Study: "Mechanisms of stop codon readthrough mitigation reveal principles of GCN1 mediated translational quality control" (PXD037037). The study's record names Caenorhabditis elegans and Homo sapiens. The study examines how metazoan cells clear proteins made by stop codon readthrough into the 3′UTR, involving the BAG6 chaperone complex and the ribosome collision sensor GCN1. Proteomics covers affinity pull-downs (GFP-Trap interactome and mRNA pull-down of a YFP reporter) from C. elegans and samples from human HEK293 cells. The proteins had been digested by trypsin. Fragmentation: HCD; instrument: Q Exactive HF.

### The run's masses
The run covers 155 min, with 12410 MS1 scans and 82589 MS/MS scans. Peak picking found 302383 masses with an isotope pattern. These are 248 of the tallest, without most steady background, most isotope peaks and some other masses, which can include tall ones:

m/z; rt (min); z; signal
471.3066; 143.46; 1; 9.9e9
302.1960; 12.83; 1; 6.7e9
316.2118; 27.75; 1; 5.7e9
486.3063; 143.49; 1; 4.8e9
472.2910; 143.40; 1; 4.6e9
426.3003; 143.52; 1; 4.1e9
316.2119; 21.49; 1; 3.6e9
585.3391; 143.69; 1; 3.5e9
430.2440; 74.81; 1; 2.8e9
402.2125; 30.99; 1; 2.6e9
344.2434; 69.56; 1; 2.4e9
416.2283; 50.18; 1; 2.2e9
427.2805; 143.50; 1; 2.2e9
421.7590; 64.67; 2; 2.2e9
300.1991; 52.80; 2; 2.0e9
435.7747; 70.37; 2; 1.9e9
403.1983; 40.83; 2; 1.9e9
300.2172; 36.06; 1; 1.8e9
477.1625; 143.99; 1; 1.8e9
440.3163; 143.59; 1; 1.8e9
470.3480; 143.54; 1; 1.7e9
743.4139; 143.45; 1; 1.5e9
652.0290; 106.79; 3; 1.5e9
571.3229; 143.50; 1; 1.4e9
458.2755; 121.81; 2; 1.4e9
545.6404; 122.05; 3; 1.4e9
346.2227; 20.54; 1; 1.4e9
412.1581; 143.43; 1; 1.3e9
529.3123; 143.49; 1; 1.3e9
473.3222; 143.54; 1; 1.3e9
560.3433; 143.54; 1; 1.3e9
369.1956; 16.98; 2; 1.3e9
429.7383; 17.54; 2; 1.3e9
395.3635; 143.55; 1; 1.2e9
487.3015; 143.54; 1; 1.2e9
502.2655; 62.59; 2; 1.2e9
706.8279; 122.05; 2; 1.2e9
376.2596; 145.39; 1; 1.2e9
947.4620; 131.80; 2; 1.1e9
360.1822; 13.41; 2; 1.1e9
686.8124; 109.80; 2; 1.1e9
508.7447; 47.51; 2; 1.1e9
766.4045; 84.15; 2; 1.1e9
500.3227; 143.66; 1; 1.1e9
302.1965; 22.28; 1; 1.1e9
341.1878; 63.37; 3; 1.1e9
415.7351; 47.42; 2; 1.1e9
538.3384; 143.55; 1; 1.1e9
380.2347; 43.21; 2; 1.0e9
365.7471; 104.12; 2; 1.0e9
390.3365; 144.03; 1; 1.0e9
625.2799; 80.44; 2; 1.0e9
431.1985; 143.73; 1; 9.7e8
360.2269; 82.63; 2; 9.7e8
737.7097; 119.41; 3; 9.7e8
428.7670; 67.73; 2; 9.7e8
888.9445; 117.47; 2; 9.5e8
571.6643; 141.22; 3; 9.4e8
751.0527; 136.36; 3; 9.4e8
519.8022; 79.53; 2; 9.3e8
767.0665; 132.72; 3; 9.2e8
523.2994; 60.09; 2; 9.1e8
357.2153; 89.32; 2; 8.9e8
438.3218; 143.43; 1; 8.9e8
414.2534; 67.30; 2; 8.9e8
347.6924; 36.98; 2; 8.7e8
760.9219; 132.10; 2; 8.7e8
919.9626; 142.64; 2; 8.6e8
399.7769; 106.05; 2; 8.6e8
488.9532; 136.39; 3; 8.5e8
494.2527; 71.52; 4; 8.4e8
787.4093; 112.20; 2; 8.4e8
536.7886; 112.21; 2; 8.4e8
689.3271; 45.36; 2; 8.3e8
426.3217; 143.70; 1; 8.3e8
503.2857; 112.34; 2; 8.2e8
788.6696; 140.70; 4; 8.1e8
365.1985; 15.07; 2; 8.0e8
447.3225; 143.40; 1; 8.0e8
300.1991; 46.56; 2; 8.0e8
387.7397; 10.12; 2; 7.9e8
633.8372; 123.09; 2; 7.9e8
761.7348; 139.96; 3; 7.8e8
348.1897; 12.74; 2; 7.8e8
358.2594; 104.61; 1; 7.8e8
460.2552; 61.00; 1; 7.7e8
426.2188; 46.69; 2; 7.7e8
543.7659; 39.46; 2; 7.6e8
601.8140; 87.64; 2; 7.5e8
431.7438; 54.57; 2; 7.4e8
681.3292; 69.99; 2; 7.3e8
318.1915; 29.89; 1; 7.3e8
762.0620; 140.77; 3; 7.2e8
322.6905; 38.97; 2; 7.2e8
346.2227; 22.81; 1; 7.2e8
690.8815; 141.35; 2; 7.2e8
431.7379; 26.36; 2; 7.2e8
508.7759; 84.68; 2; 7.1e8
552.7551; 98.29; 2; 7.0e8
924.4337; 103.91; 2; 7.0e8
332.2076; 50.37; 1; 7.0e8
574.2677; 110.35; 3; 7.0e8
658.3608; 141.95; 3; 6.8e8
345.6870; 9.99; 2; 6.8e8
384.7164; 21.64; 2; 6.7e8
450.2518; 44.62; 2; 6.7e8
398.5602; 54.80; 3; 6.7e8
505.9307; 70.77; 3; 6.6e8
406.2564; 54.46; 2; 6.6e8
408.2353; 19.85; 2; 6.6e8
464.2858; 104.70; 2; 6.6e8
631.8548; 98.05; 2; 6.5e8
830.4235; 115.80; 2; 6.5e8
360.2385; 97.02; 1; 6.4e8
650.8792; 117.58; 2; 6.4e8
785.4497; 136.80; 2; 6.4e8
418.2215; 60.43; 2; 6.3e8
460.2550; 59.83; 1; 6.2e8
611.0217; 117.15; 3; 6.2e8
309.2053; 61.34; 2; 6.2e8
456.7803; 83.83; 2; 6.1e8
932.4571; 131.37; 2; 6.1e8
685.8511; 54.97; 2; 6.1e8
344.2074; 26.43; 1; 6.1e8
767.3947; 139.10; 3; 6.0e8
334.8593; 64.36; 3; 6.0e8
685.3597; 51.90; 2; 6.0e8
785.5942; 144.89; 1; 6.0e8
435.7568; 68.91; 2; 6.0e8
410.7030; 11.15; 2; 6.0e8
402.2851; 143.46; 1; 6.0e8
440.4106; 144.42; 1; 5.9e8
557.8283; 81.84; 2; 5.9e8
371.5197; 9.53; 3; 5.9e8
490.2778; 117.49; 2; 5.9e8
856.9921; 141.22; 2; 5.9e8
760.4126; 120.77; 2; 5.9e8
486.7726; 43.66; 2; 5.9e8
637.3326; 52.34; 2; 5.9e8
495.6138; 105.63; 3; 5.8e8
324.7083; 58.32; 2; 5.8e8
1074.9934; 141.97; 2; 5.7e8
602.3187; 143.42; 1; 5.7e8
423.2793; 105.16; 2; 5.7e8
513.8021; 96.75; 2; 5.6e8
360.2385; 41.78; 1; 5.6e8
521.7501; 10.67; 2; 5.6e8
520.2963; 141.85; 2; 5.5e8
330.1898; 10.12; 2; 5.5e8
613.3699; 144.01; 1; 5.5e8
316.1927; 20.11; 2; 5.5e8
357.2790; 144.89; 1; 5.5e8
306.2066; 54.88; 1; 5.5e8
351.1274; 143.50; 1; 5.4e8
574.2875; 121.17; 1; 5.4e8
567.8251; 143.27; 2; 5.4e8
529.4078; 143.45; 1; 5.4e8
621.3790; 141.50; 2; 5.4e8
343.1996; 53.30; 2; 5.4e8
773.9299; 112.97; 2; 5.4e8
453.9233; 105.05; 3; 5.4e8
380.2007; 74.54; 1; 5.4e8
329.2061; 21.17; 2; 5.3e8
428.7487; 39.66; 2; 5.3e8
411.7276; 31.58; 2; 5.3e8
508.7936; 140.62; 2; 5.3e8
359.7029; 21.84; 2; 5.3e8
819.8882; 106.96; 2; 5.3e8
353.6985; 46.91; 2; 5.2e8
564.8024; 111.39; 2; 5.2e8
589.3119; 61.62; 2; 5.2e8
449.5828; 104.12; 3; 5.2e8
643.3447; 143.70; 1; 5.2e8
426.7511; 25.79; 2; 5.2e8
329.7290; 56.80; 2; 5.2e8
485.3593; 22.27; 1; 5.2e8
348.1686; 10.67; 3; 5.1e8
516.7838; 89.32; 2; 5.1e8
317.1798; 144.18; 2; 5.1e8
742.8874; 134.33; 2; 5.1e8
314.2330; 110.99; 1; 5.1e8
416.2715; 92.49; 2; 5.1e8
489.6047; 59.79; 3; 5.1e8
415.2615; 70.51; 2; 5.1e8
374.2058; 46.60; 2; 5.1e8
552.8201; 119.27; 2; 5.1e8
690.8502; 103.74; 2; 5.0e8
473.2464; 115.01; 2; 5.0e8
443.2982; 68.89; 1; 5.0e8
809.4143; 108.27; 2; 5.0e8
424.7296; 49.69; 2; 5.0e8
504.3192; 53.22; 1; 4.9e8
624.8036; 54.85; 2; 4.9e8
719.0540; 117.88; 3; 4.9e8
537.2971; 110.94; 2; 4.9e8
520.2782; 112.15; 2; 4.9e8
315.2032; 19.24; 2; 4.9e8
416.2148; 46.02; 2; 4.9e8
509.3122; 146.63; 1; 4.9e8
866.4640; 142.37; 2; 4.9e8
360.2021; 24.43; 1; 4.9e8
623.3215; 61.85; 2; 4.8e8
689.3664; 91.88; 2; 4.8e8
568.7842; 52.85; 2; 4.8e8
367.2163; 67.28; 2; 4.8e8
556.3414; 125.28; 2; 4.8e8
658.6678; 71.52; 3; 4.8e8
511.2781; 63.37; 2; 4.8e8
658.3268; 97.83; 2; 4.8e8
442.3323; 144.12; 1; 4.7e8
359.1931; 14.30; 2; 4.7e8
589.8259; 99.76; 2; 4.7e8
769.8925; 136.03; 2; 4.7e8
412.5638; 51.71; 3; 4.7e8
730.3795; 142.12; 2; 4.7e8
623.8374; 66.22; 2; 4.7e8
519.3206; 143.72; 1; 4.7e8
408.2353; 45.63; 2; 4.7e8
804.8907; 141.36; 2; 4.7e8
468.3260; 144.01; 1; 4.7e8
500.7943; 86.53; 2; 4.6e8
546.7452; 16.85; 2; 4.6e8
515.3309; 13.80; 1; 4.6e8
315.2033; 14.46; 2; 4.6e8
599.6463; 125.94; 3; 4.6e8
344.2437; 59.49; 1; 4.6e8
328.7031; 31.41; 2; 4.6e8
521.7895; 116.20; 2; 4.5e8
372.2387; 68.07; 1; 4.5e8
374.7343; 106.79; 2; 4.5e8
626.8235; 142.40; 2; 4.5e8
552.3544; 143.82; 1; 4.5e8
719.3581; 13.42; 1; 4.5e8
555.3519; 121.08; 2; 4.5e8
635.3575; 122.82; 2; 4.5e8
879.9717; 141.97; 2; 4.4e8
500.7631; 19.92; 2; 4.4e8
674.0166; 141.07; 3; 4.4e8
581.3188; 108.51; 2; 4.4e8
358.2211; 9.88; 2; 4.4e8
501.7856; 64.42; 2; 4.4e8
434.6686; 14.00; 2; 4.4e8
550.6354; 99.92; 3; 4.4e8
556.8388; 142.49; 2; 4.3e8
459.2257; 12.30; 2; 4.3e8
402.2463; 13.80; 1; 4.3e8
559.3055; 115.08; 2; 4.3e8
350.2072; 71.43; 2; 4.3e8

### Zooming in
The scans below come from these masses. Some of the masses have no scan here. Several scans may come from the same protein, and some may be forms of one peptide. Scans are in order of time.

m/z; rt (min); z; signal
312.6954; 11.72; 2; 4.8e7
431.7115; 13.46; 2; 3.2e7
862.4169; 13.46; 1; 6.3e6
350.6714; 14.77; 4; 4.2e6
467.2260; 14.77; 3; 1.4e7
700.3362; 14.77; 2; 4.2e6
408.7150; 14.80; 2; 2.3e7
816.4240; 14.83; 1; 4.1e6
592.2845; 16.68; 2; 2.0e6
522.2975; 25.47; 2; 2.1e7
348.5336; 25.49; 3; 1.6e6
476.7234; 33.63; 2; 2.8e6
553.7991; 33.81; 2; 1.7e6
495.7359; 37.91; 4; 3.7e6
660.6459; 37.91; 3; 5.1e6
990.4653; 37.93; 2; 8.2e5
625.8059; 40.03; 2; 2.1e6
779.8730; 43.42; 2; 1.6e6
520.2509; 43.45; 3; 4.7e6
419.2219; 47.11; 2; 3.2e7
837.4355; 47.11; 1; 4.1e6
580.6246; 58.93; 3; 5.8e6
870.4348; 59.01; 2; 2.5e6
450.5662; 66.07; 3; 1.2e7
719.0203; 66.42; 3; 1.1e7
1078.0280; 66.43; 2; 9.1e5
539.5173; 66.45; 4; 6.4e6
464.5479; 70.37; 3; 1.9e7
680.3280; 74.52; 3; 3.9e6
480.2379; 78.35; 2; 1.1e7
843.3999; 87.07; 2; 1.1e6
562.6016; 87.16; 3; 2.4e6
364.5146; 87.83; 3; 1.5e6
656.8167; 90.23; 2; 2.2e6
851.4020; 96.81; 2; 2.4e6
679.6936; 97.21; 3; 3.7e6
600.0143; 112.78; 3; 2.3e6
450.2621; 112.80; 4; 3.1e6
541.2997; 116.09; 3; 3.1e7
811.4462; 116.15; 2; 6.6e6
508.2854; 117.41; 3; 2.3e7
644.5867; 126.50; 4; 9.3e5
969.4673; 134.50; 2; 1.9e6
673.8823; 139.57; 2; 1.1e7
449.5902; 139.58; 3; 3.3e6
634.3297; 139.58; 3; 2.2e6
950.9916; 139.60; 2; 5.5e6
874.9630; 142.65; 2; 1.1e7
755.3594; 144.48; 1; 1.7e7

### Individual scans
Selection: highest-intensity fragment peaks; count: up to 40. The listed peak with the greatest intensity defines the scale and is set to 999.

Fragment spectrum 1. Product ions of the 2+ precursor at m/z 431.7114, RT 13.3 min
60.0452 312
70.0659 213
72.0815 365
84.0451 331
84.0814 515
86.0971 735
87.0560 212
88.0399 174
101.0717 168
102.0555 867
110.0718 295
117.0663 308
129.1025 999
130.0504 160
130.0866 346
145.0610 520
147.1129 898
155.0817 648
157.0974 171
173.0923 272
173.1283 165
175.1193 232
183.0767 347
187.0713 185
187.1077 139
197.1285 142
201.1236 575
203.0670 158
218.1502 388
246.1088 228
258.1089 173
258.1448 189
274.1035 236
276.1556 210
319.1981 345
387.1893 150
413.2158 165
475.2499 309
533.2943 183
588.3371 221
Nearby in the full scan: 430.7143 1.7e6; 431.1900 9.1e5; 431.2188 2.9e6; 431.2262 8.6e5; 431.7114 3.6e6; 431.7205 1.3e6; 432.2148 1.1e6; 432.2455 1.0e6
Annotated peaks: y1 = 147.11, y2 = 218.15, y3 = 319.20, y5 = 533.29, y1-H2O = 129.10, y1-NH3 = 130.09, y2-NH3 = 201.12, y5-H2O^2 = 258.14, b2-H2O = 183.08, a1 = 102.06, a2 = 173.09, internal DVTA = 387.19, Imm-V = 72.08, Imm-E-H2O = 84.05, Imm-K-NH3 = 84.08, Imm-D = 88.04
Ranking:
#1 EAEDVTAK [almost certain]
Source protein: Nuclear anchorage protein 1 (anc-1, Q9N4M4)

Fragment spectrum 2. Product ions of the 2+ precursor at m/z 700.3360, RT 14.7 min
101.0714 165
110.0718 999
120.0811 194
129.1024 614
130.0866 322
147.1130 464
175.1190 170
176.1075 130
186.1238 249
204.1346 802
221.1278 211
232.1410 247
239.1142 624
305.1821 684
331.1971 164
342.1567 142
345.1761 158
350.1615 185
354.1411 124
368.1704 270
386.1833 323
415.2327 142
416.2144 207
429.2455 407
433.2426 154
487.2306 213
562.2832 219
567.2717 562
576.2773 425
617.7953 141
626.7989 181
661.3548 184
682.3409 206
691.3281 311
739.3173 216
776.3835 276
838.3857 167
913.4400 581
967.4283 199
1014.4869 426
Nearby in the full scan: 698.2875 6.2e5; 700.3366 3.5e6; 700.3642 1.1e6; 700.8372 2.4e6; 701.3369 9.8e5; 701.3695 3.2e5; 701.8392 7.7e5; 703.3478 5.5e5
Annotated peaks: y1 = 147.11, y2 = 204.13, y3 = 305.18, y4 = 433.24, y5 = 562.28, y6 = 661.35, y7 = 776.38, y8 = 913.44, y9 = 1014.49, y10^2 = 576.28, y11^2 = 626.80, b3 = 386.18, b4 = 487.23, b6 = 739.32, b7 = 838.39, b8 = 967.43, y1-H2O = 129.10, y1-NH3 = 130.09, y2-H2O = 186.12, y4-H2O = 415.23, y4-NH3 = 416.21, y10-H2O^2 = 567.27, y11-H2O^2 = 617.80, b3-H2O = 368.17, a2 = 221.13, prec-H2O^2 = 691.33, internal TH = 239.11, internal THD = 354.14, Imm-Q = 101.07, Imm-H = 110.07, Imm-F = 120.08
Ranking:
#1 FTHTHDVEQTGK [almost certain]
Source protein: Laminin-like protein epi-1 (epi-1, Q21313)

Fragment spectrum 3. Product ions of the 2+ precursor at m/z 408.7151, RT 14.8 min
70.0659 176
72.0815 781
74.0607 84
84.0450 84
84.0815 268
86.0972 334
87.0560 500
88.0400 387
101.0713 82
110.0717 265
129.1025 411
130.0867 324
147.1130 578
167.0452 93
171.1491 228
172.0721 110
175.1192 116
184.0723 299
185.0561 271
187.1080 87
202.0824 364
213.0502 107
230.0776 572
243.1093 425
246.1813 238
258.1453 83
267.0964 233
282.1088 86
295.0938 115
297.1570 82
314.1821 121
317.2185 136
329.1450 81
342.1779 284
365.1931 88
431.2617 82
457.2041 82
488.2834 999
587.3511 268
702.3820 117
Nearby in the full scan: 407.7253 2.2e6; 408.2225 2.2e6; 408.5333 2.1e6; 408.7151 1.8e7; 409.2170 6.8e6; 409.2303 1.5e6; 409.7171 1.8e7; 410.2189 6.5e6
Annotated peaks: y1 = 147.11, y2 = 246.18, y3 = 317.22, y4 = 431.26, y5 = 488.28, y6 = 587.35, y7 = 702.38, b2 = 230.08, b3 = 329.15, y1-H2O = 129.10, y1-NH3 = 130.09, b2-NH3 = 213.05, a1 = 87.06, a2 = 202.08, internal GN = 172.07, internal GNA = 243.11, internal VGNA = 342.18, Imm-V = 72.08, Imm-K-NH3 = 84.08, Imm-D = 88.04
Ranking:
#1 NDVGNAVK [almost certain]
Source protein: Nuclear anchorage protein 1 (anc-1, Q9N4M4)

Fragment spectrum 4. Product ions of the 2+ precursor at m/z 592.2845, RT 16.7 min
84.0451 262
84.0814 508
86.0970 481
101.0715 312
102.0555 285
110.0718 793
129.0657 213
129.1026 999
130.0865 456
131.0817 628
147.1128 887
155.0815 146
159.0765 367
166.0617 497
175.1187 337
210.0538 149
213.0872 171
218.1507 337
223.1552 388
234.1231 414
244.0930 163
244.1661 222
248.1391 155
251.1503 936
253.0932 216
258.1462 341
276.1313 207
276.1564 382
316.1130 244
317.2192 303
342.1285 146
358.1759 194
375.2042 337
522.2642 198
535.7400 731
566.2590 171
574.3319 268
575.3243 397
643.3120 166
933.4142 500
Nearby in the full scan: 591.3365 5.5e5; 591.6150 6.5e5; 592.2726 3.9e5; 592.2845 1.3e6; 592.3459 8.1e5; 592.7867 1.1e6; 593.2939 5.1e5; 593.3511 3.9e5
Annotated peaks: y1 = 147.11, y2 = 276.16, y8 = 933.41, y9^2 = 535.74, b2 = 251.15, b5 = 566.26, y1-H2O = 129.10, y1-NH3 = 130.09, y2-H2O = 258.15, a2 = 223.16, internal QD = 244.09, internal HD = 253.09, internal DEA = 316.11, Imm-E-H2O = 84.05, Imm-K-NH3 = 84.08, Imm-L/I = 86.10, Imm-Q = 101.07, Imm-E = 102.06, Imm-H = 110.07
Ranking:
#1 LHDEAVQDEK [almost certain]
Source protein: Nuclear anchorage protein 1 (anc-1, Q9N4M4)

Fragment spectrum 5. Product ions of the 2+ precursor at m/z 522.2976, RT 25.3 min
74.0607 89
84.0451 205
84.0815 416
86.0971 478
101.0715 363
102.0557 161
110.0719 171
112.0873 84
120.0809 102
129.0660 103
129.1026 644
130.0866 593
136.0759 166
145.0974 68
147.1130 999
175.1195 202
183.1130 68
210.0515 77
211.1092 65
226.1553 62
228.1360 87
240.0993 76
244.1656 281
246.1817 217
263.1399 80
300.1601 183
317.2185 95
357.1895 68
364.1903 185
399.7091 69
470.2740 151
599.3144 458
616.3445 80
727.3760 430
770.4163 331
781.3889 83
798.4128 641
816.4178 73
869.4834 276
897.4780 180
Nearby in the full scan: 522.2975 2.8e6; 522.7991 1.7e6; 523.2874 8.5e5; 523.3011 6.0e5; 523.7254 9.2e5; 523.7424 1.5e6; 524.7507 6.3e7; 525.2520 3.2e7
Annotated peaks: y1 = 147.11, y2 = 246.18, y3 = 317.22, b3 = 357.19, b4 = 470.27, b5 = 599.31, b5^2 = 300.16, b6 = 727.38, b6^2 = 364.19, b7 = 798.41, b7^2 = 399.71, b8 = 897.48, y1-H2O = 129.10, y1-NH3 = 130.09, y8-H2O = 869.48, b7-NH3 = 781.39, a7 = 770.42, Imm-E-H2O = 84.05, Imm-K-NH3 = 84.08, Imm-L/I = 86.10, Imm-Q = 101.07, Imm-E = 102.06, Imm-R-NH3 = 112.09
Ranking:
#1 RAELEQAVK [almost certain]
Source protein: Nuclear anchorage protein 1 (anc-1, Q9N4M4)

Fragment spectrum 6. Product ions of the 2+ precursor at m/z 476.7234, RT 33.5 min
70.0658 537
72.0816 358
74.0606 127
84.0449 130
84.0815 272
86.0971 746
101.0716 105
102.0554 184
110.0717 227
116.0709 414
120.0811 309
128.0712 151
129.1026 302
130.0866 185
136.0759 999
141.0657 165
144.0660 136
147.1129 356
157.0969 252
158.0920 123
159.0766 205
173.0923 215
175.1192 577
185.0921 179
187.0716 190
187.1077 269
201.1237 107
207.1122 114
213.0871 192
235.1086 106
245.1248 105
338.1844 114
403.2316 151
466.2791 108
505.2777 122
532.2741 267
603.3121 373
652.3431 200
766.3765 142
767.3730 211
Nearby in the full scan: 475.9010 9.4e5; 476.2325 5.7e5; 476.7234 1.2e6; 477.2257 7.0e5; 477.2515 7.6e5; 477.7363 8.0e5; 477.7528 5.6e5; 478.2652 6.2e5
Annotated peaks: y1 = 175.12, y3 = 403.23, y4 = 532.27, y5 = 603.31, y6 = 766.38, b2 = 187.07, y1-NH3 = 158.09, a2 = 159.08, Imm-V = 72.08, Imm-E-H2O = 84.04, Imm-E = 102.06, Imm-Y = 136.08
Ranking:
#1 ADYAEVER [almost certain]
Source protein: ANK_REP_REGION domain-containing protein (gfi-2, Q95ZS1)

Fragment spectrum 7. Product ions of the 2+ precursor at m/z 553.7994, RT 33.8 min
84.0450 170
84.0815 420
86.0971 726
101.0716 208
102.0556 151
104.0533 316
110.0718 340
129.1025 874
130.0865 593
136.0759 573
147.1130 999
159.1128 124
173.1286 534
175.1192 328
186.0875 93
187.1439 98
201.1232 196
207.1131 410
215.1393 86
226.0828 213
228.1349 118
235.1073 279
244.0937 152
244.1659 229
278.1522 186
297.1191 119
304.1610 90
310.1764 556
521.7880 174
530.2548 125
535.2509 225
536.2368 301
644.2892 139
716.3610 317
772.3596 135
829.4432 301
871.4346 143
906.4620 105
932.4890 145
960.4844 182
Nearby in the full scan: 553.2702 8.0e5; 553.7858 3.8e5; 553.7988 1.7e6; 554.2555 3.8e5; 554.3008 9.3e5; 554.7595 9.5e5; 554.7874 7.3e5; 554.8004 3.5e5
Annotated peaks: y1 = 147.11, y2 = 278.15, y7 = 906.46, b2 = 201.12, b6 = 716.36, b7 = 829.44, b8 = 960.48, y1-H2O = 129.10, y1-NH3 = 130.09, a2 = 173.13, a8 = 932.49, Imm-E-H2O = 84.05, Imm-K-NH3 = 84.08, Imm-L/I = 86.10, Imm-E = 102.06, Imm-M = 104.05
Ranking:
#1 TVTREELMK [more likely than not]
Source protein: Laminin-like protein epi-1 (epi-1, Q21313), if the peptide is right

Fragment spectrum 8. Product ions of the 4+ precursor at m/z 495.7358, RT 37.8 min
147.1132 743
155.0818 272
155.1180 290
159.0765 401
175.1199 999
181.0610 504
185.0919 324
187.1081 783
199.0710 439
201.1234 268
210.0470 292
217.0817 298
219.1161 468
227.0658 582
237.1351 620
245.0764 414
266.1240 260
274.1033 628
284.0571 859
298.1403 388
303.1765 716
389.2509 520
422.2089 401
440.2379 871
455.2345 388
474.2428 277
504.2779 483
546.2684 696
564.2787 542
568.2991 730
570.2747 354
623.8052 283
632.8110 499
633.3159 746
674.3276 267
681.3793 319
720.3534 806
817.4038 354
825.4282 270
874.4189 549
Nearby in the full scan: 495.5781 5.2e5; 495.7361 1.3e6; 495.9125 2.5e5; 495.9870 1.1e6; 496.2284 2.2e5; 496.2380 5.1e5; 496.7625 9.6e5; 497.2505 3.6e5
Annotated peaks: y1 = 175.12, y2 = 303.18, y3 = 440.24, y4 = 568.30, y5 = 681.38, y7 = 825.43, y10^2 = 564.28, y11^2 = 632.81, y11^3 = 422.21, y12^3 = 455.23, y15^3 = 546.27, b2 = 245.08, y11-H2O^2 = 623.81, b2-H2O = 227.07, a2 = 217.08, internal SA = 159.08, internal VS = 187.11, internal SL = 201.12, internal VH = 237.14, internal QH = 266.12, internal SAD = 274.10, y11^2+i = 633.32
Ranking:
#1 EDVSADVHSSQGSLQHQR [almost certain]
Source protein: ANK_REP_REGION domain-containing protein (gfi-2, Q95ZS1)

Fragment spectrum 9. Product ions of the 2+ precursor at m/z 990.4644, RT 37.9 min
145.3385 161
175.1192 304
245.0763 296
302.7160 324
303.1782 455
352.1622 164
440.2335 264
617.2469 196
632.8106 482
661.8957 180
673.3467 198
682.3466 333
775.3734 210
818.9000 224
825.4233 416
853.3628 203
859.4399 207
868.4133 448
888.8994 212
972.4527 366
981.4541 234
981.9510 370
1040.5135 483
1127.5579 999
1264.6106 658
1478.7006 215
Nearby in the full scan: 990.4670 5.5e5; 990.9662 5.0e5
Same neutral mass as scan 8, at another charge and at about the same time. The peaks in common include that scan's b2, y1, y2, y3, y7 and y11^2.
Annotated peaks: y1 = 175.12, y2 = 303.18, y3 = 440.23, y7 = 825.42, y9 = 1040.51, y10 = 1127.56, y11 = 1264.61, y11^2 = 632.81, y12^2 = 682.35, y13 = 1478.70, y14^2 = 775.37, y15^2 = 818.90, y16^2 = 868.41, b2 = 245.08, b6 = 617.25, b8 = 853.36, y12-H2O^2 = 673.35, prec-H2O^2 = 981.45, prec-NH3^2 = 981.95, internal DVH = 352.16
Ranking:
#1 EDVSADVHSSQGSLQHQR [almost certain]
Source protein: ANK_REP_REGION domain-containing protein (gfi-2, Q95ZS1)

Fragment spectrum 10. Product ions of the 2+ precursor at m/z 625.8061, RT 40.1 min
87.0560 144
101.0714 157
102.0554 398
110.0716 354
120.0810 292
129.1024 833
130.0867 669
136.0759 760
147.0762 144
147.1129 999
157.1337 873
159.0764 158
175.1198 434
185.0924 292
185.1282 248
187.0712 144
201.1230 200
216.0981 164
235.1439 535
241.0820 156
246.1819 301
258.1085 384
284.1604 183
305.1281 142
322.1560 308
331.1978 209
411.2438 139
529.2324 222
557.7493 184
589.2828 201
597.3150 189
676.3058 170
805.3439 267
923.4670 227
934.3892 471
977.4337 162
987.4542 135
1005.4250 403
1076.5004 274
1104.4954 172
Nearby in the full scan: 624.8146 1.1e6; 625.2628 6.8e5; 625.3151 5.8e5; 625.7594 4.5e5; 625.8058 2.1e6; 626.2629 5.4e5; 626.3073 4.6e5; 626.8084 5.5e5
Annotated peaks: y1 = 147.11, y2 = 246.18, b4 = 529.23, b5 = 676.31, b6 = 805.34, b7 = 934.39, b8 = 1005.43, b9 = 1104.50, y1-H2O = 129.10, y1-NH3 = 130.09, y9-H2O = 1076.50, a8 = 977.43, Imm-Q = 101.07, Imm-E = 102.06, Imm-F = 120.08
Ranking:
#1 RQEDFEEAVK [almost certain]
Source protein: Nuclear anchorage protein 1 (anc-1, Q9N4M4)

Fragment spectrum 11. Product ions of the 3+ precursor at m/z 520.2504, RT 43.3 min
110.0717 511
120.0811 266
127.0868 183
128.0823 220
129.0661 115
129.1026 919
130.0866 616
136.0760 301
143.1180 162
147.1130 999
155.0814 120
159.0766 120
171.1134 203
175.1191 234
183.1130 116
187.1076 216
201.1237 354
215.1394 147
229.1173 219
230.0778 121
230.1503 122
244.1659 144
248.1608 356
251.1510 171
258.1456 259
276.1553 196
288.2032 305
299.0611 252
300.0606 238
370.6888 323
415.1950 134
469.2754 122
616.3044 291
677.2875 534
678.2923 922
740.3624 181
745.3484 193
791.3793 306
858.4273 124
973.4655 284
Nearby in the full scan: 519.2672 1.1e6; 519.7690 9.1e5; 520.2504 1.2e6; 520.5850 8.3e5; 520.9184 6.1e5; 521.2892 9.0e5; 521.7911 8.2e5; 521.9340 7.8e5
Annotated peaks: y1 = 147.11, y6 = 616.30, y7 = 745.35, y8 = 858.43, y9 = 973.47, b2 = 171.11, b3 = 258.15, y1-H2O = 129.10, y1-NH3 = 130.09, a2 = 143.12, a3 = 230.15, Imm-H = 110.07
Ranking:
#1 LGSDNVDLESSHASK [almost certain]
Source protein: Laminin-like protein epi-1 (epi-1, Q21313)

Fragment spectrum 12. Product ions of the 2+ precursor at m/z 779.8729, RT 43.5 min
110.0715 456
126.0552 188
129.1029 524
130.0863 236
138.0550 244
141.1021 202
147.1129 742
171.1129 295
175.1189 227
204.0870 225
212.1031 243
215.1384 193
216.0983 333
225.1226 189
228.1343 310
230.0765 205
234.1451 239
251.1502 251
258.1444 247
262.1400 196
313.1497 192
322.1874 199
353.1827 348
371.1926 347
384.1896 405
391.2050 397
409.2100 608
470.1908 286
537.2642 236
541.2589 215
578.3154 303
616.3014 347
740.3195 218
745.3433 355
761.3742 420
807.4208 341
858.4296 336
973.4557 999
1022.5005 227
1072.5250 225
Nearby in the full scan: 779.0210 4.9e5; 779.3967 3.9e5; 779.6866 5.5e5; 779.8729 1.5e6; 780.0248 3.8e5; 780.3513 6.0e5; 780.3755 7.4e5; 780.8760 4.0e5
Same neutral mass as scan 11, at another charge and at about the same time. Shared peaks include that scan's b2, b3, y1, y6, y7, y8 and y9.
Annotated peaks: y1 = 147.11, y2 = 234.15, y6 = 616.30, y7 = 745.34, y8 = 858.43, y9 = 973.46, y10 = 1072.53, b2 = 171.11, b3 = 258.14, y1-H2O = 129.10, y1-NH3 = 130.09, b5-NH3 = 470.19, Imm-H = 110.07
Ranking:
#1 LGSDNVDLESSHASK [almost certain]
Source protein: Laminin-like protein epi-1 (epi-1, Q21313)

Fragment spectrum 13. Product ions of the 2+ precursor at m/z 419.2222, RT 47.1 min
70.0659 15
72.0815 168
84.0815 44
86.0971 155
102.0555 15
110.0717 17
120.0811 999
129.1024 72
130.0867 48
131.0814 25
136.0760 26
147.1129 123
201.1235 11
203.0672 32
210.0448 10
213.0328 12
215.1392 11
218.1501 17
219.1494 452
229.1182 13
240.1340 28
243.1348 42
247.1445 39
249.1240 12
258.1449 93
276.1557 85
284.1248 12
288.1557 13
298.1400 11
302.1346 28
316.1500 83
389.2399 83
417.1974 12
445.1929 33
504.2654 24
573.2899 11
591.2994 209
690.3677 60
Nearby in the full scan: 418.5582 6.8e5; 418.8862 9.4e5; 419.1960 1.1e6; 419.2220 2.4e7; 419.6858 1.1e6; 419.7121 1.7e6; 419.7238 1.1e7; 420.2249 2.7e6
Annotated peaks: y1 = 147.11, y2 = 276.16, y3 = 389.24, y4 = 504.27, y5 = 591.30, y6 = 690.37, b2 = 247.14, y1-H2O = 129.10, y1-NH3 = 130.09, y2-H2O = 258.14, y5-H2O = 573.29, a2 = 219.15, internal DL-CO = 201.12, internal SD = 203.07, internal LE-CO = 215.14, internal DL = 229.12, internal LE = 243.13, internal VSD-H2O = 284.12, internal SDL-H2O = 298.14, internal VSD = 302.13, internal SDL = 316.15, internal SDLE = 445.19, Imm-V = 72.08, Imm-K-NH3 = 84.08, Imm-L/I = 86.10, Imm-E = 102.06, Imm-F = 120.08
Ranking:
#1 FVSDLEK [almost certain]
Source protein: Nuclear anchorage protein 1 (anc-1, Q9N4M4)

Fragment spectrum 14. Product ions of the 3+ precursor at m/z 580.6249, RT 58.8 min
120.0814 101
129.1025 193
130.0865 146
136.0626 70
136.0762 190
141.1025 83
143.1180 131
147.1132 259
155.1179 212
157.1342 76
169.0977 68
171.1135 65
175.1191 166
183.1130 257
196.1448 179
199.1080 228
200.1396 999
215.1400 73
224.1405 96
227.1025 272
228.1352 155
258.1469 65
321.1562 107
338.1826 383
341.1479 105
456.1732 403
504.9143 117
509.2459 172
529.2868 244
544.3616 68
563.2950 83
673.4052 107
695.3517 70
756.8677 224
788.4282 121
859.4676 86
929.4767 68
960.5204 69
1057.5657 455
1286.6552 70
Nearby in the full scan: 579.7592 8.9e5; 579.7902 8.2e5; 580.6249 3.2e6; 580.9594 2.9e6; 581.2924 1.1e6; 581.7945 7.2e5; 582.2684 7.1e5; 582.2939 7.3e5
Annotated peaks: y1 = 147.11, y4 = 544.36, y5 = 673.41, y6 = 788.43, y7 = 859.47, y8 = 960.52, y9 = 1057.57, y9^2 = 529.29, y11 = 1286.66, y13^2 = 756.87, y13^3 = 504.91, b2 = 228.14, y1-H2O = 129.10, y1-NH3 = 130.09, y2-NH3 = 258.15, a2 = 200.14, internal PT-CO = 171.11, internal PT = 199.11, internal PE = 227.10, internal PEN = 341.15, internal PEND = 456.17
Ranking:
#1 NLPENDPTADELRQK [almost certain]
Source protein: Nuclear anchorage protein 1 (anc-1, Q9N4M4)

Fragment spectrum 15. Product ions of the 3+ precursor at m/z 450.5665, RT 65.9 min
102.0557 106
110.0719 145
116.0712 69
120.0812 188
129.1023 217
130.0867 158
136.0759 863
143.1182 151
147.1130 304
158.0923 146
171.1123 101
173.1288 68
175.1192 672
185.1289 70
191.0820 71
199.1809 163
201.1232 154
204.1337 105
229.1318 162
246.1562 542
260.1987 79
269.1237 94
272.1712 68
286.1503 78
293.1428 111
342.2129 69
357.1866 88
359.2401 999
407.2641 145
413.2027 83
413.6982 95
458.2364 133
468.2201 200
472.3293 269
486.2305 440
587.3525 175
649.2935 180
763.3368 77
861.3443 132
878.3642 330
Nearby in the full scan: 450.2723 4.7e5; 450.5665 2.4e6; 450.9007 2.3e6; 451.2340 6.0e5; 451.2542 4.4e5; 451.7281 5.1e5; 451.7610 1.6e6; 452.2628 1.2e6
Annotated peaks: y1 = 175.12, y2 = 246.16, y3 = 359.24, y4 = 472.33, y5 = 587.35, b2 = 286.15, b3 = 357.19, b4 = 486.23, b5 = 649.29, b6 = 763.34, b7 = 878.36, y1-NH3 = 158.09, y2-NH3 = 229.13, y3-NH3 = 342.21, b2-NH3 = 269.12, b4-H2O = 468.22, b7-NH3 = 861.34, a1 = 102.06, a4 = 458.24, internal LA = 185.13, Imm-Y = 136.08
Ranking:
#1 ERAEYNDLLAR [almost certain]
Source protein: Nuclear anchorage protein 1 (anc-1, Q9N4M4)

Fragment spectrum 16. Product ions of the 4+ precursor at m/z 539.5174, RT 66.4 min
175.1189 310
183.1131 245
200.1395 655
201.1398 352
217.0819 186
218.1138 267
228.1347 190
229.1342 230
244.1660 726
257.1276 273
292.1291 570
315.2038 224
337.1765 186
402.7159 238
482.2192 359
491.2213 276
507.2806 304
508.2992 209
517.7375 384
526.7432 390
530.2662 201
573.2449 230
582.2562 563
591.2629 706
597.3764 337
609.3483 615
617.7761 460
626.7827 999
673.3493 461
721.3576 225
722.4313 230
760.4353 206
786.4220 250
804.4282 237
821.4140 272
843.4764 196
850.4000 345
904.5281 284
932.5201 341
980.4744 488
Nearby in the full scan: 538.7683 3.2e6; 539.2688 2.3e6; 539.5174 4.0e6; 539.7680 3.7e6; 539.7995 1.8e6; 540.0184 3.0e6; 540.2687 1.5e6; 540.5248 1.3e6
Annotated peaks: y2 = 244.17, y3 = 315.20, y7 = 804.43, y7^2 = 402.72, b2 = 217.08, b8^2 = 491.22, b9^2 = 526.74, b10^2 = 591.26, b11^2 = 626.78, y7-H2O = 786.42, b8-H2O^2 = 482.22, b9-H2O^2 = 517.74, b10-H2O^2 = 582.26, b11-H2O^2 = 617.78, internal QY = 292.13
Ranking:
#1 ESDELRHNAEAVPTQYAPK [highly likely]
Source protein: Nuclear anchorage protein 1 (anc-1, Q9N4M4)

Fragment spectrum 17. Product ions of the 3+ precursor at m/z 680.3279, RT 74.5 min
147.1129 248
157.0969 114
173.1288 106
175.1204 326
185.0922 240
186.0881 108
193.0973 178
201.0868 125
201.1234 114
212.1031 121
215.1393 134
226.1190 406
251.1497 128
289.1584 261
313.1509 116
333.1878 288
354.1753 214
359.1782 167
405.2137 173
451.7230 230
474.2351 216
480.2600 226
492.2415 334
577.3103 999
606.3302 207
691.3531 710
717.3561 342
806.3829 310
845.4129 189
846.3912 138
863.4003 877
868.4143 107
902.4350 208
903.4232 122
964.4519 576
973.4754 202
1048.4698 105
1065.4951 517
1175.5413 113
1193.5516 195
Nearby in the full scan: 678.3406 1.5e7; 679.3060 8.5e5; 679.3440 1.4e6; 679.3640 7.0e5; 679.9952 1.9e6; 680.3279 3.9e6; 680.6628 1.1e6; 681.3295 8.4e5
Annotated peaks: y1 = 175.12, y3 = 333.19, y4 = 480.26, y5 = 577.31, y5^2 = 289.16, y6 = 691.35, y7 = 806.38, y8 = 863.40, y9 = 964.45, y10 = 1065.50, y12 = 1193.55, b3 = 405.21, b4 = 492.24, b6 = 717.36, b6^2 = 359.18, b7 = 845.41, b8 = 902.44, b8^2 = 451.72, b9 = 973.48, y10-NH3 = 1048.47, y12-H2O = 1175.54, b4-H2O = 474.24, internal SP-CO = 157.10, internal SP = 185.09, internal QG = 186.09, internal NP = 212.10, internal PQ = 226.12, internal SPQ = 313.15, internal PQQ = 354.18
Ranking:
#1 KFESPQQGATTGDNPFSAR at M+1 [almost certain]
Source protein: ANK_REP_REGION domain-containing protein (gfi-2, Q95ZS1)

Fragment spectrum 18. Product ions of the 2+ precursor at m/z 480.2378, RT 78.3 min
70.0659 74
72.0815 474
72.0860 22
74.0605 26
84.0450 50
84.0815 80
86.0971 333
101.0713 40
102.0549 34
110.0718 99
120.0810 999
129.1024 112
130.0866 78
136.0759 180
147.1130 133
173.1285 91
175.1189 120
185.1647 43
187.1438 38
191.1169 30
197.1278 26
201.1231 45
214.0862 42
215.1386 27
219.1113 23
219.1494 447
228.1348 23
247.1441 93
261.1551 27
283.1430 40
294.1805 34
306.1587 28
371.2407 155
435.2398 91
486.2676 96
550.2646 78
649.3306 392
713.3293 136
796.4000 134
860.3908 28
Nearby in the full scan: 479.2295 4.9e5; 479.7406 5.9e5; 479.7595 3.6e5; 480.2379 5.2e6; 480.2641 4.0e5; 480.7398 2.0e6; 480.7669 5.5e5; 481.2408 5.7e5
Annotated peaks: y1 = 175.12, y3 = 435.24, y4 = 550.26, y5 = 713.33, y6 = 860.39, b2 = 247.14, y3-CH4SO = 371.24, y4-CH4SO = 486.27, y5-CH4SO = 649.33, y6-CH4SO = 796.40, a2 = 219.15, Imm-V = 72.08, Imm-L/I = 86.10, Imm-F = 120.08, Imm-Y = 136.08
Ranking:
#1 VFYDLM[Oxidation]R [almost certain]
Source protein: small monomeric GTPase (ral-1, H2L0Q6)

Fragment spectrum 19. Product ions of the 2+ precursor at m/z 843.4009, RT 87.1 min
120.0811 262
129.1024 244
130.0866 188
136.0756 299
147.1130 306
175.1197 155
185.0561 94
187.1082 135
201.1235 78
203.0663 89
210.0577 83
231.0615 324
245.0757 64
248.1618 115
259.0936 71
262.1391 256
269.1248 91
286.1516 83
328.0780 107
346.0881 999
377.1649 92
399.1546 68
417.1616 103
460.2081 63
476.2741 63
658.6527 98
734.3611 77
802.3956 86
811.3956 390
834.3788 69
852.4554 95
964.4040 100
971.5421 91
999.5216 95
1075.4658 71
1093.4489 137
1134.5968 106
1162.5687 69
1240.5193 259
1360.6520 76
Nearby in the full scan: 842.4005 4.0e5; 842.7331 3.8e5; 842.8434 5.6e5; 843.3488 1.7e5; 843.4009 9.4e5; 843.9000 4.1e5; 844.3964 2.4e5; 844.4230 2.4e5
Annotated peaks: y1 = 147.11, y2 = 262.14, y3 = 377.16, y8 = 1075.47, b2 = 286.15, b7 = 852.46, b8 = 999.52, b9 = 1162.57, y1-H2O = 129.10, y1-NH3 = 130.09, b2-NH3 = 269.12, b11-CH4SO = 1360.65, a9 = 1134.60, prec-CH4SO^2 = 811.40, prec-H2O^2 = 834.38, Imm-F = 120.08, Imm-Y = 136.08
Ranking:
#1 ERPEVIQFYM[Oxidation]DDK [almost certain]
Source protein: Laminin-like protein epi-1 (epi-1, Q21313)

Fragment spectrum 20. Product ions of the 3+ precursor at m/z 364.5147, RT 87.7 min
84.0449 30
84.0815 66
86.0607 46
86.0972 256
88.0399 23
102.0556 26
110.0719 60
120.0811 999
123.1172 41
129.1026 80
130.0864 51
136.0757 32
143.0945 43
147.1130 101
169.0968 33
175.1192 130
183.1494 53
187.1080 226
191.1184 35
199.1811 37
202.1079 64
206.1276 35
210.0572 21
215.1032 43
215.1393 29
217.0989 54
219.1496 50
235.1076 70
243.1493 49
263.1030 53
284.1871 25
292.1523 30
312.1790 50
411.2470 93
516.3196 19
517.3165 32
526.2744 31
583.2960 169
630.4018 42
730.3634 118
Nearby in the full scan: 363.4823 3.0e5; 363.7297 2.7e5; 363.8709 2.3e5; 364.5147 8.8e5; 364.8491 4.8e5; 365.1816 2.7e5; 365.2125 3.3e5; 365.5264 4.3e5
Annotated peaks: y1 = 175.12, y2 = 312.18, y3 = 411.25, y3^2 = 206.13, y4 = 526.27, y5 = 583.30, y5^2 = 292.15, y6 = 730.36, b2 = 263.10, a2 = 235.11, internal DV-CO = 187.11, internal DV = 215.10, Imm-D = 88.04, Imm-H = 110.07, Imm-F = 120.08
Ranking:
#1 FDVFGDVHR [almost certain]
Source protein: Laminin-like protein epi-1 (epi-1, Q21313)

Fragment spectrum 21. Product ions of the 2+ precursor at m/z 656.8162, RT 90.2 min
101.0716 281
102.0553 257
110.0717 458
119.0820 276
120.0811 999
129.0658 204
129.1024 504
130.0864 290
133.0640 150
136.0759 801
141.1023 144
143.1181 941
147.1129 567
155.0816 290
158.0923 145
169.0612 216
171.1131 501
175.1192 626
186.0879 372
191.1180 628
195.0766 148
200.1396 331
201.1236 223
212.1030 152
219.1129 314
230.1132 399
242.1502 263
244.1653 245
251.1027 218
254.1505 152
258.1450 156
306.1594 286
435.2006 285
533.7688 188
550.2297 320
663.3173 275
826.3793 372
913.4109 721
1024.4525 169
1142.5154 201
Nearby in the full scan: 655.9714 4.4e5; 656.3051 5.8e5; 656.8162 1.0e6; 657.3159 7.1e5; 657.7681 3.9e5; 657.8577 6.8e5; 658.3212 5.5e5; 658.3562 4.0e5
Annotated peaks: y1 = 175.12, y2 = 306.16, y3 = 435.20, y4 = 550.23, y5 = 663.32, y6 = 826.38, y7 = 913.41, y9 = 1142.52, b2 = 171.11, y1-NH3 = 158.09, b3-H2O = 254.15, a2 = 143.12, a3 = 244.17, internal TQ-H2O = 212.10, internal TQ = 230.11, internal SY = 251.10, Imm-Q = 101.07, Imm-E = 102.06, Imm-Y = 136.08
Ranking:
#1 GITQSYIDEMR [almost certain]
Source protein: ANK_REP_REGION domain-containing protein (gfi-2, Q95ZS1)

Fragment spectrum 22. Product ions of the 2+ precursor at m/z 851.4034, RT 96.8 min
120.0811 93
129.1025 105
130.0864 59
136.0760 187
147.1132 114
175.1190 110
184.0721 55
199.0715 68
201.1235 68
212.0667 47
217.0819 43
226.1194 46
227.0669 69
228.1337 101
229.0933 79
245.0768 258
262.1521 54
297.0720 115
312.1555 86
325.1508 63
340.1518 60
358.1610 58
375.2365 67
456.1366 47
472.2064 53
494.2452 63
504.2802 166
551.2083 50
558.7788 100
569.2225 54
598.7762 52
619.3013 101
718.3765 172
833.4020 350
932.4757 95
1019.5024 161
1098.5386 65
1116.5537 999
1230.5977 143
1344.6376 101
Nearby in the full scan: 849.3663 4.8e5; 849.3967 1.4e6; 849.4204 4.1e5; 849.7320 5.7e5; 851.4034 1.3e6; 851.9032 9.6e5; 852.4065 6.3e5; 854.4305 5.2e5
Annotated peaks: y1 = 175.12, y2 = 262.15, y3 = 375.24, y4 = 504.28, y5 = 619.30, y6 = 718.38, y7 = 833.40, y8 = 932.48, y9 = 1019.50, y10 = 1116.55, y10^2 = 558.78, y11 = 1230.60, y12 = 1344.64, b2 = 245.08, b3 = 358.16, b4 = 472.21, y10-H2O = 1098.54, b2-H2O = 227.07, b3-H2O = 340.15, b5-NH3 = 569.22, a2 = 217.08, internal LS = 201.12, internal IN = 228.13, internal NN = 229.09
Ranking:
#1 EDINNPSVDVDELSR [almost certain]
Source protein: Nuclear anchorage protein 1 (anc-1, Q9N4M4)

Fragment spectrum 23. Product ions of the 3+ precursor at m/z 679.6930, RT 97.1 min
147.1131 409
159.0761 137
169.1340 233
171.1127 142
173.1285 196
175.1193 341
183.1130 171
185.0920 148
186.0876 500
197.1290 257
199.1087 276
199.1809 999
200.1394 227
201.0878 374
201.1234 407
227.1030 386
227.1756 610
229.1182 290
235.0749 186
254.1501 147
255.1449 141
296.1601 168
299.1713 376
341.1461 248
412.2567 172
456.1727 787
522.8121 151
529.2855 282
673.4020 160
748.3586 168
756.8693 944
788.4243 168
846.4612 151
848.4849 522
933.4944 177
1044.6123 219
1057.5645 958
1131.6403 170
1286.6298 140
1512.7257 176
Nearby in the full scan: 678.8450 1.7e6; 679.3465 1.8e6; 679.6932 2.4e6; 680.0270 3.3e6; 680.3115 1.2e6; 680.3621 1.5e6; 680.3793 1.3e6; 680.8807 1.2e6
Against scan 14, the neutral mass is about 297.20 Da heavier. Recurring here: scan 14's y1, y5, y6, y9, y9^2, y11 and y13^2.
Annotated peaks: y1 = 147.11, y5 = 673.40, y6 = 788.42, y9 = 1057.56, y9^2 = 529.29, y11 = 1286.63, y13 = 1512.73, y13^2 = 756.87, b2 = 227.18, b4 = 412.26, y13-NH3^2 = 748.36, a2 = 199.18, internal PT-CO = 171.11, internal AN = 186.09, internal PT = 199.11, internal PE = 227.10, internal LAN = 299.17, internal PEN = 341.15, internal PEND = 456.17
Ranking:
#1 LLANLPENDPTADELRQK [highly likely]
Source protein: Nuclear anchorage protein 1 (anc-1, Q9N4M4)

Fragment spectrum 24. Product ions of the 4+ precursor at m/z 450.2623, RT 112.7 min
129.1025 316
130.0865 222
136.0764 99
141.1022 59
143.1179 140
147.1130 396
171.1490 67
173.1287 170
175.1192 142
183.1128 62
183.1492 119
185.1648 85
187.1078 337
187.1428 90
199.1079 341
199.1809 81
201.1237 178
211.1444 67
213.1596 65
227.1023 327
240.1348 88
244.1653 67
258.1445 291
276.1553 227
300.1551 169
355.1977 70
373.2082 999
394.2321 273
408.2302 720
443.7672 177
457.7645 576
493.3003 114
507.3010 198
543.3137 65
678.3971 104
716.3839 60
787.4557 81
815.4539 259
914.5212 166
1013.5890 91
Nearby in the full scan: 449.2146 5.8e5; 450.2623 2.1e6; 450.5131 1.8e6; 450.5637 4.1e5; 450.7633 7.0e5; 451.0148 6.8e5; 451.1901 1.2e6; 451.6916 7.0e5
Annotated peaks: y1 = 147.11, y2 = 276.16, y3 = 373.21, y3^2 = 187.11, y5 = 543.31, b2 = 201.12, b6 = 678.40, b7 = 815.45, b7^2 = 408.23, b8 = 914.52, b8^2 = 457.76, b9 = 1013.59, b9^2 = 507.30, y1-H2O = 129.10, y1-NH3 = 130.09, y2-H2O = 258.14, y3-H2O = 355.20, b2-H2O = 183.11, a2 = 173.13, a7 = 787.46, internal IP-CO = 183.15, internal VL-CO = 185.16, internal PE-CO = 199.11, internal IP = 211.14, internal VL = 213.16, internal PE = 227.10, internal LEG = 300.16
Ranking:
#1 VTLNHLHVVLEGIPEK [almost certain]
Source protein: Nuclear anchorage protein 1 (anc-1, Q9N4M4)

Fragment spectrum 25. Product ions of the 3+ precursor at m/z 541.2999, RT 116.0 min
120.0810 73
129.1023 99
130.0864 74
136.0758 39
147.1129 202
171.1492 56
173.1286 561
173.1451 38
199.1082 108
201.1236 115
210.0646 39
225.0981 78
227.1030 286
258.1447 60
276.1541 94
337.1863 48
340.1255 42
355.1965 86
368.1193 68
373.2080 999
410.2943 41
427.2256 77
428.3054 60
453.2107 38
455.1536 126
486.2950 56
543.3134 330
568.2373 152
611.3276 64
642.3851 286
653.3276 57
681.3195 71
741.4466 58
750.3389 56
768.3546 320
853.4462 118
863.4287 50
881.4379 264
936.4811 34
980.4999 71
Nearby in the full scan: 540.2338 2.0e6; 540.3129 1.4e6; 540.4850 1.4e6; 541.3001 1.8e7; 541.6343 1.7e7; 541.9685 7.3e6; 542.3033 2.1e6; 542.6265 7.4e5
Annotated peaks: y1 = 147.11, y2 = 276.15, y3 = 373.21, y4 = 486.30, y5 = 543.31, y6 = 642.39, y7 = 741.45, y11^2 = 611.33, b2 = 201.12, b6 = 653.33, b7 = 768.35, b8 = 881.44, b9 = 980.50, y1-H2O = 129.10, y1-NH3 = 130.09, y2-H2O = 258.14, y3-H2O = 355.20, b7-H2O = 750.34, b8-H2O = 863.43, a2 = 173.13, a8 = 853.45, internal PE-CO = 199.11, internal SH = 225.10, internal PE = 227.10, internal SHD = 340.13, internal HDD = 368.12, internal ISHD = 453.21, internal SHDD = 455.15
Ranking:
#1 SLISHDDLVVGLPEK [almost certain]
Source protein: Nuclear anchorage protein 1 (anc-1, Q9N4M4)

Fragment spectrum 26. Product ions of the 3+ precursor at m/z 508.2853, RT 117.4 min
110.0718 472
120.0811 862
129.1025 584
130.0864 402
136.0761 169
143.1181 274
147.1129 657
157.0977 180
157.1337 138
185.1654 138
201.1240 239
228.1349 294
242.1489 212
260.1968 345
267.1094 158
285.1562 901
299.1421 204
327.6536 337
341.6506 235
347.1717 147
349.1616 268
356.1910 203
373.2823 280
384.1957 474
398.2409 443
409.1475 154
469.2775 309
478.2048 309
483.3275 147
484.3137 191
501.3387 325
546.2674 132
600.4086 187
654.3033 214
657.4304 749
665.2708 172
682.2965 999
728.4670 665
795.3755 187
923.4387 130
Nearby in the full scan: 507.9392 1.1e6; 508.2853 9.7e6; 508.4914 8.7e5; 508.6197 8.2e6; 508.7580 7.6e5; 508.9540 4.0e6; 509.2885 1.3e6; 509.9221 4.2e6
Annotated peaks: y1 = 147.11, y2 = 260.20, y3 = 373.28, y4 = 501.34, y5 = 600.41, y6 = 657.43, y7 = 728.47, b3 = 349.16, b4 = 478.20, b6 = 682.30, b6^2 = 341.65, b7 = 795.38, b9 = 923.44, y1-H2O = 129.10, y1-NH3 = 130.09, y4-H2O = 483.33, y4-NH3 = 484.31, b6-NH3 = 665.27, a6 = 654.30, internal GV = 157.10, internal VQ = 228.13, internal QL = 242.15, internal HE = 267.11, internal GVQ = 285.16, internal AGVQ = 356.19, internal GVQL = 398.24, Imm-H = 110.07, Imm-F = 120.08
Ranking:
#1 PNHEFGLAGVQLIK [almost certain]
Source protein: Laminin-like protein epi-1 (epi-1, Q21313)

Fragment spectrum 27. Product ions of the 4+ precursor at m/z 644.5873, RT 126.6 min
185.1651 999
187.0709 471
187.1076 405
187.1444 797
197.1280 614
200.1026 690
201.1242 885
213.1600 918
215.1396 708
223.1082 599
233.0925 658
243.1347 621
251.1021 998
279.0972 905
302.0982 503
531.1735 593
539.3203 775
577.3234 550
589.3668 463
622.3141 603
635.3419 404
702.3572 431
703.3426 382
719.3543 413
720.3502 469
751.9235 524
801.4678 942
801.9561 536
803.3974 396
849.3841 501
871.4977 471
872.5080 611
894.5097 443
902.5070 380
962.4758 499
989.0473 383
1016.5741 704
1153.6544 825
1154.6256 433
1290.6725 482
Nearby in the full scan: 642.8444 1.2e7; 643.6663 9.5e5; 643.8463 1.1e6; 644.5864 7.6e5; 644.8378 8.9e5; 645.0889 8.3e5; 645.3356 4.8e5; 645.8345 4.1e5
Annotated peaks: y5 = 589.37, y9 = 1016.57, y10^2 = 577.32, y11 = 1290.67, y13^2 = 751.92, y14^2 = 801.47, y16^2 = 894.51, b2 = 279.10, a2 = 251.10
Ranking:
#1 YDASYSTSVVVIHHNEALSTILR [highly likely]
Source protein: Probable N-acetylgalactosaminyltransferase 8 (gly-8, O45293)

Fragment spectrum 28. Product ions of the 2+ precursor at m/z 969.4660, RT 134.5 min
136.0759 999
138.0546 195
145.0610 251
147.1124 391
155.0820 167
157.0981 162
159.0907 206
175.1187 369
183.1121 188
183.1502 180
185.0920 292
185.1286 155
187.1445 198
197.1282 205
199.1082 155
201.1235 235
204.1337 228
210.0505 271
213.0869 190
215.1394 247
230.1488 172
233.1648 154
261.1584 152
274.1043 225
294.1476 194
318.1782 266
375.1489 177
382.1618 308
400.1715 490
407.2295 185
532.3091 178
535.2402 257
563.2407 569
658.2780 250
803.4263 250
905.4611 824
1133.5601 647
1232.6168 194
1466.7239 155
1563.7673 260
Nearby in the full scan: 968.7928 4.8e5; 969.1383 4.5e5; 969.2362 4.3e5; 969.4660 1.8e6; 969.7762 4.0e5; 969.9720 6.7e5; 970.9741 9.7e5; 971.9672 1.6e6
Annotated peaks: y1 = 147.11, y2 = 204.13, y3 = 318.18, y5 = 532.31, y8 = 803.43, y11 = 1133.56, y12 = 1232.62, y14 = 1466.72, y15 = 1563.77, b2 = 145.06, b3 = 274.10, b4 = 375.15
Ranking:
#1 SGETPSFVGC[Carbamidomethyl]IGDVTLNGK [almost certain]
Source protein: Laminin-like protein epi-1 (epi-1, Q21313)

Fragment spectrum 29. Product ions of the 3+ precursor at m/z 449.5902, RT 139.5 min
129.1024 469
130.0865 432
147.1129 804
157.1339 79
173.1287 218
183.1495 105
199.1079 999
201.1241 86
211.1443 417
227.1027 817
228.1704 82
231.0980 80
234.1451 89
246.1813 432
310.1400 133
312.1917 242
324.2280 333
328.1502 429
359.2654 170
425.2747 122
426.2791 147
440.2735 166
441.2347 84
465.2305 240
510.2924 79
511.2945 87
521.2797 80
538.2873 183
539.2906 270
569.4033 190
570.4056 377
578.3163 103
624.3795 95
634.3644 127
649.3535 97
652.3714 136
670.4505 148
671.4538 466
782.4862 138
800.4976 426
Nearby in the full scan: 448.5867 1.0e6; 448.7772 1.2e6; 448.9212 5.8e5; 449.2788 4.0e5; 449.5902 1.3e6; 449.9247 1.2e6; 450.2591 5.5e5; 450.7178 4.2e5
Annotated peaks: y1 = 147.11, y2 = 234.15, y5 = 465.23, y6 = 578.32, y7 = 649.35, b2 = 201.12, y1-H2O = 129.10, y1-NH3 = 130.09, a2 = 173.13
Ranking:
#1 SLAEIALAIGSSSK [highly likely]
Source protein: Laminin-like protein epi-1 (epi-1, Q21313)

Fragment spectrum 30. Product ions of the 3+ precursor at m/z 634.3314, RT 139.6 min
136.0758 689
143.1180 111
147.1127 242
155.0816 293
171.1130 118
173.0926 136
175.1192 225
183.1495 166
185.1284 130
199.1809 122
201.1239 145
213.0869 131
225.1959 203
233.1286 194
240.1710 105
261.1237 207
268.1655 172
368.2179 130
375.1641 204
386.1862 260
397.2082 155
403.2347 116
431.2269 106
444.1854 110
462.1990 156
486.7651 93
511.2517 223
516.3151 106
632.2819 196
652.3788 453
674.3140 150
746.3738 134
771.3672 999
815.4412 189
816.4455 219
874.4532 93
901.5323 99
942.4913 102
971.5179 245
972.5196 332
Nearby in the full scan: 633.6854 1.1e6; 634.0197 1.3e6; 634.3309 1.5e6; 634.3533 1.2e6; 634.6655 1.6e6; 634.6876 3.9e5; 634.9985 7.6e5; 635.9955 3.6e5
Annotated peaks: y1 = 147.11, y3 = 397.21, y4 = 511.25, y5 = 674.31, y6 = 771.37, y6^2 = 386.19, b2 = 155.08, b3 = 268.17, b4 = 431.23, b7 = 746.37, b9-H2O = 942.49, a3 = 240.17, a4 = 403.23, internal AV-CO = 143.12, internal AV = 171.11, internal TA = 173.09, internal SI = 201.12, internal PY-CO = 233.13, internal PY = 261.12, internal PYN = 375.16, internal PYNS = 462.20, Imm-Y = 136.08
Ranking:
#1 GPIYIDSITAVPYNSYK [almost certain]
Source protein: Laminin-like protein epi-1 (epi-1, Q21313)

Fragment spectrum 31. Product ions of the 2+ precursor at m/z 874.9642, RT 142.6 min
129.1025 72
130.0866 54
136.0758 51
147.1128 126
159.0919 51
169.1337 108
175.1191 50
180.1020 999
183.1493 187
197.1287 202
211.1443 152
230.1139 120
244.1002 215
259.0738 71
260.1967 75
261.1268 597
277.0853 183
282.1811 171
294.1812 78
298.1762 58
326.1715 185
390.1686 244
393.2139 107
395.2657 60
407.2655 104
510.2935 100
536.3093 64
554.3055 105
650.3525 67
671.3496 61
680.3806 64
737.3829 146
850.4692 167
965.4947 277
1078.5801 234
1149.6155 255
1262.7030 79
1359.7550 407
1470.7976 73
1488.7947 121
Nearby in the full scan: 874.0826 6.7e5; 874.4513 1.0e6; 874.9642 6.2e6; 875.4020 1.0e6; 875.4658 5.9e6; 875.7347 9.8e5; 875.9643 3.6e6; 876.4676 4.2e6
Annotated peaks: y1 = 147.11, y2 = 260.20, y3 = 407.27, y4 = 536.31, y5 = 650.35, y6 = 737.38, y7 = 850.47, y8 = 965.49, y9 = 1078.58, y10 = 1149.62, y11 = 1262.70, y12 = 1359.76, y12^2 = 680.38, y13 = 1488.79, b2 = 261.13, b3 = 390.17, b6 = 671.35, y1-H2O = 129.10, y1-NH3 = 130.09, y13-H2O = 1470.80, b2-CH4SO = 197.13, b3-CH4SO = 326.17, internal PL-CO = 183.15, internal PL = 211.14, internal M[Oxidation]E-H2O = 259.07, internal M[Oxidation]E = 277.09, internal PLA = 282.18, internal PLAL = 395.27, internal PLALD = 510.29
Ranking:
#1 LM[Oxidation]EPLALDLSNEFLK [almost certain]
Source protein: Laminin-like protein epi-1 (epi-1, Q21313)

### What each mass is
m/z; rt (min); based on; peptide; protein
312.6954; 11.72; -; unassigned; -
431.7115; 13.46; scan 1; EAEDVTAK; anc-1
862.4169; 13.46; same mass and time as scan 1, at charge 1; EAEDVTAK; anc-1
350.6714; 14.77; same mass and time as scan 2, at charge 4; FTHTHDVEQTGK; epi-1
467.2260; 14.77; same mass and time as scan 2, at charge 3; FTHTHDVEQTGK; epi-1
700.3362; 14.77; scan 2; FTHTHDVEQTGK; epi-1
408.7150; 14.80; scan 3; NDVGNAVK; anc-1
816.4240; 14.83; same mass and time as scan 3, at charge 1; NDVGNAVK; anc-1
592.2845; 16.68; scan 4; LHDEAVQDEK; anc-1
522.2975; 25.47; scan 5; RAELEQAVK; anc-1
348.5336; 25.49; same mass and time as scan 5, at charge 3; RAELEQAVK; anc-1
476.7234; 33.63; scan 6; ADYAEVER; gfi-2
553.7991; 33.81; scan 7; TVTREELMK (uncertain); epi-1, if the peptide is right
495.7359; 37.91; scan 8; EDVSADVHSSQGSLQHQR; gfi-2
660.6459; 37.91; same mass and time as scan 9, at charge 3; EDVSADVHSSQGSLQHQR; gfi-2
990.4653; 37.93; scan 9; EDVSADVHSSQGSLQHQR; gfi-2
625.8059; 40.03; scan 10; RQEDFEEAVK; anc-1
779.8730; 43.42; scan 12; LGSDNVDLESSHASK; epi-1
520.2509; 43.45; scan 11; LGSDNVDLESSHASK; epi-1
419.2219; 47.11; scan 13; FVSDLEK; anc-1
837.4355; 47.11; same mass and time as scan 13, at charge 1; FVSDLEK; anc-1
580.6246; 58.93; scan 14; NLPENDPTADELRQK; anc-1
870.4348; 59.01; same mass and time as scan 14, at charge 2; NLPENDPTADELRQK; anc-1
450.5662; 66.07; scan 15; ERAEYNDLLAR; anc-1
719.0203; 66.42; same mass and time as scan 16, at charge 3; ESDELRHNAEAVPTQYAPK; anc-1
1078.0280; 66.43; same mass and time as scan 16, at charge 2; ESDELRHNAEAVPTQYAPK; anc-1
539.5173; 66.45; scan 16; ESDELRHNAEAVPTQYAPK; anc-1
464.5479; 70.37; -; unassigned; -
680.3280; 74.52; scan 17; KFESPQQGATTGDNPFSAR at M+1; gfi-2
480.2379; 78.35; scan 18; VFYDLM[Oxidation]R; ral-1
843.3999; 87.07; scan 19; ERPEVIQFYM[Oxidation]DDK; epi-1
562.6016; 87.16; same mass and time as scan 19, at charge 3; ERPEVIQFYM[Oxidation]DDK; epi-1
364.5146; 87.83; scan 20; FDVFGDVHR; epi-1
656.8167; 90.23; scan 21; GITQSYIDEMR; gfi-2
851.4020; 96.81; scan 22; EDINNPSVDVDELSR; anc-1
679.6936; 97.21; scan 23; LLANLPENDPTADELRQK; anc-1
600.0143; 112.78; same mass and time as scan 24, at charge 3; VTLNHLHVVLEGIPEK; anc-1
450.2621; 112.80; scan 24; VTLNHLHVVLEGIPEK; anc-1
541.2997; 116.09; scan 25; SLISHDDLVVGLPEK; anc-1
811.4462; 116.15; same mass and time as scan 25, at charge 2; SLISHDDLVVGLPEK; anc-1
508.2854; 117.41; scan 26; PNHEFGLAGVQLIK; epi-1
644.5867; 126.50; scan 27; YDASYSTSVVVIHHNEALSTILR; gly-8
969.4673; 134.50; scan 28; SGETPSFVGC[Carbamidomethyl]IGDVTLNGK; epi-1
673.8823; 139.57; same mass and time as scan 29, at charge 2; SLAEIALAIGSSSK; epi-1
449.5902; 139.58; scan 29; SLAEIALAIGSSSK; epi-1
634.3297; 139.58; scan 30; GPIYIDSITAVPYNSYK; epi-1
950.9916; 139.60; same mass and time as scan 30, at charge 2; GPIYIDSITAVPYNSYK; epi-1
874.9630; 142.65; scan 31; LM[Oxidation]EPLALDLSNEFLK; epi-1
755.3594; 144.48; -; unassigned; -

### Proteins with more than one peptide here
- Scans 1, 3, 4, 5, 10, 13, 14, 15, 16, 22, 23, 24 and 25: 13 peptides of Nuclear anchorage protein 1 (anc-1, Q9N4M4). These scans cover residues 470-479, 1773-1788, 2924-2933, 3010-3017, 3165-3171, 3188-3195, 3329-3343, 3409-3426, 3514-3524, 3536-3544, 3569-3587 and 8325-8339 of its 8545 residues.
- Scans 2, 11, 12, 19, 20, 26, 28, 29, 30 and 31: 9 peptides of Laminin-like protein epi-1 (epi-1, Q21313). These scans cover residues 932-943, 1163-1176, 1321-1333, 1346-1362, 1365-1379, 2256-2269, 3046-3060, 3200-3218 and 3658-3666 of its 3672 residues. Scan 7 may belong here too.
- Scans 6, 8, 9, 17 and 21: 4 peptides of ANK_REP_REGION domain-containing protein (gfi-2, Q95ZS1). These scans cover residues 68-75, 180-190, 329-347 and 382-399 of its 480 residues.